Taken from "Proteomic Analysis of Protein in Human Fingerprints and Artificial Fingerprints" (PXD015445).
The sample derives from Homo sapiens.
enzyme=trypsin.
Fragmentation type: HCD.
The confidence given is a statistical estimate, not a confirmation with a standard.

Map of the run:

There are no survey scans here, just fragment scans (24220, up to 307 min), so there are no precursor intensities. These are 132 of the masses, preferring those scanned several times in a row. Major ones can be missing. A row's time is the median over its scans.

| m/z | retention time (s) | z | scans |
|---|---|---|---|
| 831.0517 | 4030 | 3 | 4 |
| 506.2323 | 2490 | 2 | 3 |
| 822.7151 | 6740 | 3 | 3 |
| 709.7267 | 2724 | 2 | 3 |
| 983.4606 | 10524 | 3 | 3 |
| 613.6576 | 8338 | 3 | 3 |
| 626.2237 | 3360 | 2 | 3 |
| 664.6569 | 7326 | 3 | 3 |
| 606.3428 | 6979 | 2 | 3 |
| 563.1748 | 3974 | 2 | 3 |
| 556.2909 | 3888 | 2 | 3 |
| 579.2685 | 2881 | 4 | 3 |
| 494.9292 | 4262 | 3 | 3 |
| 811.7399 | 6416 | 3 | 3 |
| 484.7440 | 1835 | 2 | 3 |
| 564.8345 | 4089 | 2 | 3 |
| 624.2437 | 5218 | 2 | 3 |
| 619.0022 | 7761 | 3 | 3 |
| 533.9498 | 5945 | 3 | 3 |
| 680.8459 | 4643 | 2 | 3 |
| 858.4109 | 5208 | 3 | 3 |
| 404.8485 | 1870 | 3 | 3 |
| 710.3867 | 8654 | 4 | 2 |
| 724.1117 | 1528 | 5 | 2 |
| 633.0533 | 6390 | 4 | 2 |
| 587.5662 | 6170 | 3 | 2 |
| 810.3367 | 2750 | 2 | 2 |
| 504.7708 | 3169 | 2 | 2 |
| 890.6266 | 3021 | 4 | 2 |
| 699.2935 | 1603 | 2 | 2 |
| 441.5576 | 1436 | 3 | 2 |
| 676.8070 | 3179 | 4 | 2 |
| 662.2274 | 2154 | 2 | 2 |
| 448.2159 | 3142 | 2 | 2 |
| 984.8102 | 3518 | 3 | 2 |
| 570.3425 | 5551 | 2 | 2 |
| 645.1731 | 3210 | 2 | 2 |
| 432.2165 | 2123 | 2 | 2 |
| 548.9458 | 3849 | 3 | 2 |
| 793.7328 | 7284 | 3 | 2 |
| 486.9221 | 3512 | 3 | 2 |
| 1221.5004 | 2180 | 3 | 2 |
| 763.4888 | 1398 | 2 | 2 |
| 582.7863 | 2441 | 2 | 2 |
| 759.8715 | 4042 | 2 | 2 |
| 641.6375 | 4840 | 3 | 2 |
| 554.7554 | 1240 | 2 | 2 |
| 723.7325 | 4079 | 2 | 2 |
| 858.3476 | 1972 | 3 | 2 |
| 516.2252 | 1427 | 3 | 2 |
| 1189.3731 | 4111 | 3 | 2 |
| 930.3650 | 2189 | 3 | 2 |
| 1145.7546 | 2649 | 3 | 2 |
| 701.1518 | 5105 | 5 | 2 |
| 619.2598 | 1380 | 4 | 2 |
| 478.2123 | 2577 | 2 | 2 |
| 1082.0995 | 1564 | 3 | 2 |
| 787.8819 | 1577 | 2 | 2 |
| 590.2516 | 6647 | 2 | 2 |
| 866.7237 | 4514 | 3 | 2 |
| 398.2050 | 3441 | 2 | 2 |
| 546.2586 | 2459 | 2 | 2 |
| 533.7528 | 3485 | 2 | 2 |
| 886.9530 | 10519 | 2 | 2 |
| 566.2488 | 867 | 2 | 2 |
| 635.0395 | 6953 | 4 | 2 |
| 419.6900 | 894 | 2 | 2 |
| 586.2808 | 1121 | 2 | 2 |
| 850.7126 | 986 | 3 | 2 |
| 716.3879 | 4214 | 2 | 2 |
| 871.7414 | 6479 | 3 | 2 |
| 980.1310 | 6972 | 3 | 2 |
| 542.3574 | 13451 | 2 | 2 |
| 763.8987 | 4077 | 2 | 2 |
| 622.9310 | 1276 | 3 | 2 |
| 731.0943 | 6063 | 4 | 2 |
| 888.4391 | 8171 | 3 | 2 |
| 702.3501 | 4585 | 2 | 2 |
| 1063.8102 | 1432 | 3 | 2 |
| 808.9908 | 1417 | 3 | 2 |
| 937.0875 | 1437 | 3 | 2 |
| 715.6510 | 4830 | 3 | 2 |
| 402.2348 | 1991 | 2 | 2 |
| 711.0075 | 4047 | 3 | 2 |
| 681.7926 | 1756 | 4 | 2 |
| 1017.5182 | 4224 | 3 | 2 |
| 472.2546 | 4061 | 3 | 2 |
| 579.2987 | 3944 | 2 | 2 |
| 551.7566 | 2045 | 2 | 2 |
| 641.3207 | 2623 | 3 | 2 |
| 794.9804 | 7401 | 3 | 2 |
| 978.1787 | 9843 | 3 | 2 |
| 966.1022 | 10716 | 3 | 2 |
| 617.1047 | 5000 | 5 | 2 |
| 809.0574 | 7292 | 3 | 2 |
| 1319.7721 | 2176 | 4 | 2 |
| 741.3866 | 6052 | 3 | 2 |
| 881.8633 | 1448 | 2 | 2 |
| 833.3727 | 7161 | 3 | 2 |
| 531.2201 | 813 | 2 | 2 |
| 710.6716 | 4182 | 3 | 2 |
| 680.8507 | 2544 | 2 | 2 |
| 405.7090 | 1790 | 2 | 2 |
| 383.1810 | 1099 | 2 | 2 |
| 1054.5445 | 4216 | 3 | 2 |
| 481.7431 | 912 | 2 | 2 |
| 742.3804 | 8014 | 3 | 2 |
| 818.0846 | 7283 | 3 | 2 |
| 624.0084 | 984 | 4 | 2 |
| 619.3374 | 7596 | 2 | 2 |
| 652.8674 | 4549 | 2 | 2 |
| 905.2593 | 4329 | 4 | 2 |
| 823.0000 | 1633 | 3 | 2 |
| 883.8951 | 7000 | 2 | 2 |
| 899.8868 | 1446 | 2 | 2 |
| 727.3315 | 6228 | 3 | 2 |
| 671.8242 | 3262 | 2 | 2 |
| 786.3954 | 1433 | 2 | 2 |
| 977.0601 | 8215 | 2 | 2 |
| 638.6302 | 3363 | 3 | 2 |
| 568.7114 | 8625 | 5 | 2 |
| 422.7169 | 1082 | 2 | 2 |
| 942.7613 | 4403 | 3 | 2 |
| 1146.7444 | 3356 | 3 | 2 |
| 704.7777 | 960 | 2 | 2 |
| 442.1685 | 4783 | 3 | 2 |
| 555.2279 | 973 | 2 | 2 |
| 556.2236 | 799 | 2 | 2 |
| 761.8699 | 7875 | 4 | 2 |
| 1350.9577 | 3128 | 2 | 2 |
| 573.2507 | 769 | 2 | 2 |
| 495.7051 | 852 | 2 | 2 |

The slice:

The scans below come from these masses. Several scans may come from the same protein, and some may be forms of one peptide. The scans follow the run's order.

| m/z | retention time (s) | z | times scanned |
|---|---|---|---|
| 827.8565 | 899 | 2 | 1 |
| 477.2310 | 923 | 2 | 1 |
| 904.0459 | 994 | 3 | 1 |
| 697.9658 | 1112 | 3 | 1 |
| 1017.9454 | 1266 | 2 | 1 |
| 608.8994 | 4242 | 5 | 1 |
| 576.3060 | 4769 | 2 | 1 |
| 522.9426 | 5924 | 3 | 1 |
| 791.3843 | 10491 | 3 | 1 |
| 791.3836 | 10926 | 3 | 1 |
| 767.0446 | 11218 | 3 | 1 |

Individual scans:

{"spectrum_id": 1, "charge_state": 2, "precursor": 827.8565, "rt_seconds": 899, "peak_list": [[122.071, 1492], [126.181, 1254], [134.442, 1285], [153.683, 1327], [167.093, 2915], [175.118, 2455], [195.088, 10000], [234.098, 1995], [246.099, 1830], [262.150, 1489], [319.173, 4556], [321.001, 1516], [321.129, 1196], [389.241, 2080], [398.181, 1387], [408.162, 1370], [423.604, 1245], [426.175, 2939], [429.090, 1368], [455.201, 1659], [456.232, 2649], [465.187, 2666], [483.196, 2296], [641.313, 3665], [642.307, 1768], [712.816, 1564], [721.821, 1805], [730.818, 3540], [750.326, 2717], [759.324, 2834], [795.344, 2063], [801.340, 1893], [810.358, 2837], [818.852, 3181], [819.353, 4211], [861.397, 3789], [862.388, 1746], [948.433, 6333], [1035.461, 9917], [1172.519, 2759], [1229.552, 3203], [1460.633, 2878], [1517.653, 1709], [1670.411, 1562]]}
Likeliest peptide: HGSGSGHSSGYGQHGSR
Conf.: 99%
Ions assigned: b(2) at 195.088, y(10) at 1035.461, y(9) at 948.433, y(3) at 319.173, precursor-NH3(2+) at 819.353, y(8) at 861.397, y(6) at 641.313, y(15)(2+) at 730.818, y(12) at 1229.552, precursor-H2O(2+) at 818.852, b(5) at 426.175, a(2) at 167.093, y(15) at 1460.633, y(16)(2+) at 759.324, y(11) at 1172.519, y(16)-H2O(2+) at 750.326, b(6)-H2O at 465.187, y(4) at 456.232, y(1) at 175.118, b(6) at 483.196, y(15)-H2O(2+) at 721.821, y(16) at 1517.653, a(6) at 455.201, y(2) at 262.150, a(5) at 398.181, b(5)-H2O at 408.162, b(4)-H2O at 321.129

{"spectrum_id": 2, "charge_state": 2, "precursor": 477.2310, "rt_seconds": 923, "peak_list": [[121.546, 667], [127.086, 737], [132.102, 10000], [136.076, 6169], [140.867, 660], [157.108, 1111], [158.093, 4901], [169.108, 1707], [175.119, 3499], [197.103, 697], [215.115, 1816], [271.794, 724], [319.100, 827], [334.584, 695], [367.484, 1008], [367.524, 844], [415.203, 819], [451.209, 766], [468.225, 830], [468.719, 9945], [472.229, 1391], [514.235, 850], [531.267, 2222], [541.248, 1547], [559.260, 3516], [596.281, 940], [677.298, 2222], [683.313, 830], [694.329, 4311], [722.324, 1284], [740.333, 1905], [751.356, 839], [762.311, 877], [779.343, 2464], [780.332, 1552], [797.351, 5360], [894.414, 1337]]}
Likeliest peptide: RGGSGGSYGR
Conf.: 99%
Ions assigned: precursor-NH3(2+) at 468.719, imm Y at 136.076, y(9) at 797.351, y(1)-NH3 at 158.093, a(8) at 694.329, b(7) at 559.260, y(1) at 175.119, b(9) at 779.343, a(7) at 531.267, y(8) at 740.333, y(2)-NH3 at 215.115, y(9)-NH3 at 780.332, b(7)-H2O at 541.248, b(6) at 472.229, b(8) at 722.324, y(1)-H2O at 157.108, y(6) at 596.281, b(9)-NH3 at 762.311, precursor-H2O(2+) at 468.225, y(7) at 683.313, b(5) at 415.203, b(2)-NH3 at 197.103

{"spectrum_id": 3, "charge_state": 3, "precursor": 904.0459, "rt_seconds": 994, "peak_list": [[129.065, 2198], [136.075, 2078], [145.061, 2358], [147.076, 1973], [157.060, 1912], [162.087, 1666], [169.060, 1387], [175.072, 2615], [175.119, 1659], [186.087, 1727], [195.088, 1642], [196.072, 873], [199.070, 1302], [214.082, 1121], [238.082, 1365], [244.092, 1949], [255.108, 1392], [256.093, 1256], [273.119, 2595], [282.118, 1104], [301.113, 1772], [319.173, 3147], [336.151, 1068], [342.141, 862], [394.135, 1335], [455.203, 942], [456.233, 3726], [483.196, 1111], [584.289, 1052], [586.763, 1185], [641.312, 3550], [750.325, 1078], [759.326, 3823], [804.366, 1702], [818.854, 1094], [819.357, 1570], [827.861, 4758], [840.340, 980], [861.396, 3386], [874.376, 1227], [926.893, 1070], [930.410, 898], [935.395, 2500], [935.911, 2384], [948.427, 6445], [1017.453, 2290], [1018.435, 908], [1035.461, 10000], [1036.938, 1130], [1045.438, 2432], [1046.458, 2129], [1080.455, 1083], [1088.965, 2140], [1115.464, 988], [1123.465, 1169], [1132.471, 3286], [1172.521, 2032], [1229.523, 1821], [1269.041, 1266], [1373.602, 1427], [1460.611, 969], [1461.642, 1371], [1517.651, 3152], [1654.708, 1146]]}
Relative to scan 1, the neutral mass is about 1055.42 Da heavier. The peaks in common include scan 1's y(6), y(8), y(9), y(10), y(11), y(15), y(16) and y(16)(2+).
Likeliest peptide: SSSGQSSGYSQHGSGSGHSSGYGQHGSR
Conf.: 99%
Ions assigned: y(10) at 1035.461, y(9) at 948.427, y(17)(2+) at 827.861, y(16)(2+) at 759.326, y(4) at 456.233, y(6) at 641.312, y(8) at 861.396, y(23)(2+) at 1132.471, y(16) at 1517.651, y(3) at 319.173, b(2) at 175.072, int SGQ at 273.119, y(19)(2+) at 935.395, y(21)(2+) at 1045.438, int SG at 145.061, y(10)-H2O at 1017.453, y(22)(2+) at 1088.965, imm Y at 136.075, y(11) at 1172.521, a(2) at 147.076, b(3)-H2O at 244.092, b(2)-H2O at 157.060, b(4)-H2O at 301.113, int GQ at 186.087, y(7) at 804.366, y(1) at 175.119, int HG at 195.088, y(17)-H2O(2+) M+1 at 819.357, y(14) at 1373.602, int SGQ-H2O at 255.108, y(11)(2+) at 586.763, y(23)-H2O(2+) at 1123.465, y(17) at 1654.708, y(21)-NH3(2+) at 1036.938, int HGS at 282.118, y(17)-H2O(2+) at 818.854, y(22)-NH3(2+) at 1080.455, y(16)-H2O(2+) at 750.325, y(19)-NH3(2+) at 926.893, y(5) at 584.289, y(15) at 1460.611, y(10)-NH3 at 1018.435, y(9)-H2O at 930.410

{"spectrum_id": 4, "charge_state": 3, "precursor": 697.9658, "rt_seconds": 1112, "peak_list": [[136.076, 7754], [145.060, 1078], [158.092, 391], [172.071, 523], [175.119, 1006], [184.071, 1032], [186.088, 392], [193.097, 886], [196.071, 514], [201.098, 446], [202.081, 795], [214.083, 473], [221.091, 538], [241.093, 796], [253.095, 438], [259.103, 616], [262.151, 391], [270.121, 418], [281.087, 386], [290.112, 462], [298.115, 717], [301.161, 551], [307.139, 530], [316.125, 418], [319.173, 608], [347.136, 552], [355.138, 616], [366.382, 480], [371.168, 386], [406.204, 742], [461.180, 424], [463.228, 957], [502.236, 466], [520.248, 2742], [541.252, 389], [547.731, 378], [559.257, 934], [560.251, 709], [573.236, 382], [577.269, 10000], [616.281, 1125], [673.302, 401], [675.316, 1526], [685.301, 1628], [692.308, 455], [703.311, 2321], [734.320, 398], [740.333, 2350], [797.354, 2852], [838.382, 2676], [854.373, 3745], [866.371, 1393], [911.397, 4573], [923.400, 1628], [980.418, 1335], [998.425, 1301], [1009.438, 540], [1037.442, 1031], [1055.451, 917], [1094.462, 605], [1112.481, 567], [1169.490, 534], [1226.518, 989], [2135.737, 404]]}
Likeliest peptide: GSRGGSGGSYGGGGSGGGYGGGSGSR
Conf.: 99%
Ions assigned: y(7) at 577.269, imm Y at 136.076, y(11) at 911.397, y(10) at 854.373, y(9) at 797.354, y(6) at 520.248, a(10) at 838.382, y(8) at 740.333, b(9) at 703.311, b(9)-H2O at 685.301, b(11) at 923.400, a(9) at 675.316, b(10) at 866.371, b(12) at 980.418, y(12) at 998.425, b(8) at 616.281, b(2) at 145.060, int GGS-H2O at 184.071, b(13) at 1037.442, y(1) at 175.119, y(16) at 1226.518, y(5) at 463.228, b(7) at 559.257, y(13) at 1055.451, int YG-CO at 193.097, int GGS at 202.081, y(4) at 406.204, int GGSG at 259.103, y(3) at 319.173, b(14) at 1094.462, y(14) at 1112.481, b(3) at 301.161, a(13) at 1009.438, int YG at 221.091, y(15) at 1169.490, int GGG at 172.071, b(6) at 502.236, y(1)-NH3 at 158.092, y(2) at 262.151, b(7)-H2O at 541.252, b(14)(2+) at 547.731

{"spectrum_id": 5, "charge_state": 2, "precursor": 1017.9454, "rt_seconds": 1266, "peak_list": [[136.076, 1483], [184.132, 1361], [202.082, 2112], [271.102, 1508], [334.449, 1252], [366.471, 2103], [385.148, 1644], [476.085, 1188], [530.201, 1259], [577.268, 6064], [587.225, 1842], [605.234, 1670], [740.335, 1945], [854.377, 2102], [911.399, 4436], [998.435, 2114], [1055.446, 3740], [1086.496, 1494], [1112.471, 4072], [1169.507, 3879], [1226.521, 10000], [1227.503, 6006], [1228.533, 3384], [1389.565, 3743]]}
Against scan 4, this peptide measures about 57.00 Da lighter. Recurring here: that scan's y(8), y(10), y(11), y(12), y(13), y(14), y(15) and y(16).
Likeliest peptide: SRGGSGGSYGGGGSGGGYGGGSGSR
Conf.: 90%
Ions assigned: y(16) at 1226.521, y(7) at 577.268, y(11) at 911.399, y(14) at 1112.471, y(15) at 1169.507, y(17) at 1389.565, y(13) at 1055.446, y(12) at 998.435, int GGS at 202.082, y(10) at 854.377, y(8) at 740.335, imm Y at 136.076

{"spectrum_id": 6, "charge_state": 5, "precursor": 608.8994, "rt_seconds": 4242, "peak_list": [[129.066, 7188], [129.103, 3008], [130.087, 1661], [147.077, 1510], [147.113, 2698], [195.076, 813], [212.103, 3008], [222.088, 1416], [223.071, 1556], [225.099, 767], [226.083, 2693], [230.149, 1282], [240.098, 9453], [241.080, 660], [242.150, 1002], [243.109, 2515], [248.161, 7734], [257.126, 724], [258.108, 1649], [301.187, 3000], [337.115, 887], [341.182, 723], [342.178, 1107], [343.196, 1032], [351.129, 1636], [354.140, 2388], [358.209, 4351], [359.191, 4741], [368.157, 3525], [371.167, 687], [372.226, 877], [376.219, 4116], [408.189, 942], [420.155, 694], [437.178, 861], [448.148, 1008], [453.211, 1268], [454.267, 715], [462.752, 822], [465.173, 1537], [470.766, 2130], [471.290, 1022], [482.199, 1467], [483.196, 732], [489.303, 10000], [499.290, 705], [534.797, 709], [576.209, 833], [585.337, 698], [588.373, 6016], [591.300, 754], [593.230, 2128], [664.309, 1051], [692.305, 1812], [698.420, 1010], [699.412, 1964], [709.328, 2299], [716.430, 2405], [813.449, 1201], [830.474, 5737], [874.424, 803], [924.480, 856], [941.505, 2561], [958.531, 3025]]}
Likeliest peptide: GALTLSSPEVRFHM[+15.9949]DSETHDPIDLQTK
Conf.: 85%
Ions assigned: y(4) at 489.303, y(2) at 248.161, b(2) at 129.066, y(3)-NH3 at 359.191, y(3)-H2O at 358.209, y(3) at 376.219, int ETH at 368.157, y(1)-H2O at 129.103, y(1) at 147.113, int THD at 354.140, y(1)-NH3 at 130.087, y(2)-H2O at 230.149, b(4) at 343.196, y(4)-H2O at 471.290, b(3) at 242.150

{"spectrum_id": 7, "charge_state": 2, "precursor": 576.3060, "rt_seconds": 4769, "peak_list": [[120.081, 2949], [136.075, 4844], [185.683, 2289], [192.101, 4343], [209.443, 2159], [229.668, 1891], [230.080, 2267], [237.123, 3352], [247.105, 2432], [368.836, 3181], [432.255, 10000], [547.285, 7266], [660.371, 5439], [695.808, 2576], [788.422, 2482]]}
Likeliest peptide: YTVQIN[+0.9840]SIGR
Conf.: 90%
Ions assigned: y(4) at 432.255, y(5) at 547.285, y(6) at 660.371, imm Y at 136.075, a(2) at 237.123, y(7) at 788.422, b(2)-H2O at 247.105

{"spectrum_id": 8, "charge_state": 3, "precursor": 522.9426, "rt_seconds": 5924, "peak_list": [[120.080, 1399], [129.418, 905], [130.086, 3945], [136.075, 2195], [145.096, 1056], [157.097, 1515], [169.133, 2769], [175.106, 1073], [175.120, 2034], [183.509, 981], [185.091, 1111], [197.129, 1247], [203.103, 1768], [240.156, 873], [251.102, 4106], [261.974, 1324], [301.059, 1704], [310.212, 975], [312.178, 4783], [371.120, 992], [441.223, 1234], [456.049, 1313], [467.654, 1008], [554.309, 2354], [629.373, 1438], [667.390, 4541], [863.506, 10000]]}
Likeliest peptide: TTADDSLPVLLEHR
Conf.: 99%
Ions assigned: y(7) at 863.506, y(2) at 312.178, y(5) at 667.390, int PV-CO at 169.133, y(4) at 554.309, y(1) at 175.120, b(2) at 203.103, int PV at 197.129, y(3) at 441.223, b(2)-H2O at 185.091, a(2) at 175.106, int LPV at 310.212

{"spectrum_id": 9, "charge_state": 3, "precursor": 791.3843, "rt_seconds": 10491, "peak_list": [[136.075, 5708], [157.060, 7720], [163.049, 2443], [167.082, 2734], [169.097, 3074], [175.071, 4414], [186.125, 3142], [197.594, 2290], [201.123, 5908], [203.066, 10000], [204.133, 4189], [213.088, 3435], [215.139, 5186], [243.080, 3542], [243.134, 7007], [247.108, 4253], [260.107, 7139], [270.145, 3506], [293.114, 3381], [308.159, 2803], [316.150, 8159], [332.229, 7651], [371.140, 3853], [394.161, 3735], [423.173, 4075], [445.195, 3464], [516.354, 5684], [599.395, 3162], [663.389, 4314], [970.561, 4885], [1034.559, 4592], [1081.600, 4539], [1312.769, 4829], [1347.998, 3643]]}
Likeliest peptide: SDLEMQYETLQEELM[+15.9949]ALKK[+57.0215]
Conf.: 30%
Competing matches: SDLEMQYETLQEELM[+15.9949]ALK[+57.0215]K (10%)
Same sequence; the site is what is uncertain.
Ions assigned under the best match: b(2) at 203.066, b(3) at 316.150, y(2) at 332.229, imm Y at 136.075, y(4) at 516.354, y(8)-CH4SO at 970.561, y(8) at 1034.559, a(2) at 175.071, y(5) at 663.389, y(1) at 204.133, int MQY at 423.173, int YET at 394.161, b(4) at 445.195, y(1)-H2O at 186.125

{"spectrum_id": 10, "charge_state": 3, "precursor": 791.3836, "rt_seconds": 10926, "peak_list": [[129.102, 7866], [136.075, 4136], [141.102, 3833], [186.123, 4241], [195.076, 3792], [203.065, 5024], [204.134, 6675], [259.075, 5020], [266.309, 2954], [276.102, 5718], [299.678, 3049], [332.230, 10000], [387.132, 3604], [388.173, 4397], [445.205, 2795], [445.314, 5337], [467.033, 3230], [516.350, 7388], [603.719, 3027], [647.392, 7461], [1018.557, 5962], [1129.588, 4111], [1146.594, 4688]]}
Likeliest peptide: SDLEM[+15.9949]QYETLQEELMALK[+57.0215]K
Conf.: 30%
Competing matches: SDLEM[+15.9949]QYETLQEELMALKK[+57.0215] (10%)
Same sequence; the site is what is uncertain.
Ions assigned under the best match: y(2) at 332.230, y(1)-H2O at 129.102, y(5) at 647.392, y(4) at 516.350, y(8) at 1018.557, int M[+15.9949]Q at 276.102, y(3) at 445.314, b(2) at 203.065, imm Y at 136.075, y(9)-NH3 at 1129.588

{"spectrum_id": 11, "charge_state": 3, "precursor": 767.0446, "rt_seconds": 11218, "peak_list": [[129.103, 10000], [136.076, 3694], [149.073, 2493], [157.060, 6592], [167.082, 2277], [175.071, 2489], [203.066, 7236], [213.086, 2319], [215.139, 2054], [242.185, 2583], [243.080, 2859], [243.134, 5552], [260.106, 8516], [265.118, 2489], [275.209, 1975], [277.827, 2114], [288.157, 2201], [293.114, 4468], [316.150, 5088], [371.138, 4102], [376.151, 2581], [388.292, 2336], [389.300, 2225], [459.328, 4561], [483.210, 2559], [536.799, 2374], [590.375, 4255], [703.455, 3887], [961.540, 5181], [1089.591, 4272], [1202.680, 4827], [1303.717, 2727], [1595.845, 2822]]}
Likeliest peptide: SDLEMQYETLQEELMALKK
Conf.: 99%
Ions assigned: y(1)-H2O at 129.103, int MQ at 260.106, b(2) at 203.066, int LE at 243.134, y(8) at 961.540, b(3) at 316.150, y(10) at 1202.680, y(4) at 459.328, int YE at 293.114, y(9) at 1089.591, y(5) at 590.375, y(6) at 703.455, imm Y at 136.076, y(13) at 1595.845, y(11) at 1303.717, int LK at 242.185, a(2) at 175.071, int YE-CO at 265.118, y(3) at 388.292, a(3) at 288.157, int TL at 215.139, y(2) at 275.209

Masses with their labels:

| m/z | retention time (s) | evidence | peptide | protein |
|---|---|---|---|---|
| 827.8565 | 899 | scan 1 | HGSGSGHSSGYGQHGSR | HRNR |
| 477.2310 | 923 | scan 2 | RGGSGGSYGR | KRT9 (or a close relative) |
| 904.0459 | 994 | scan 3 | SSSGQSSGYSQHGSGSGHSSGYGQHGSR | HRNR |
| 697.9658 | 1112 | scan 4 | GSRGGSGGSYGGGGSGGGYGGGSGSR | KRT9 (or a close relative) |
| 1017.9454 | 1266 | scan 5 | SRGGSGGSYGGGGSGGGYGGGSGSR | KRT9 (or a close relative) |
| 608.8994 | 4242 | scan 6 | GALTLSSPEVRFHM[+15.9949]DSETHDPIDLQTK | - |
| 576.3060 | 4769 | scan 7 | YTVQIN[+0.9840]SIGR | ALOX12B |
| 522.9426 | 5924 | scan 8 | TTADDSLPVLLEHR | ALOX12B |
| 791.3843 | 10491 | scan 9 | SDLEMQYETLQEELM[+15.9949]ALKK[+57.0215] (only a guess) | KRT9 (or a close relative), if the peptide is right |
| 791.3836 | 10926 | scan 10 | SDLEM[+15.9949]QYETLQEELMALK[+57.0215]K (only a guess) | KRT9 (or a close relative), if the peptide is right |
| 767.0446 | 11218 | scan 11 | SDLEMQYETLQEELMALKK | KRT9 (or a close relative) |

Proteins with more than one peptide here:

- Scans 1 and 3: 2 peptides of Hornerin (HRNR, Q86YZ3). These scans cover residues 236-263 of its 2850 residues.
- Scans 2, 4, 5 and 11: 4 peptides of Keratin, type I cytoskeletal 9 (KRT9, P35527). These scans cover residues 272-290 and 478-513 of its 623 residues. Scans 9 and 10 may belong here too.
- Scans 7 and 8: 2 peptides of Arachidonate 12-lipoxygenase, 12R-type (ALOX12B, O75342). These scans cover residues 120-133 and 433-442 of its 701 residues.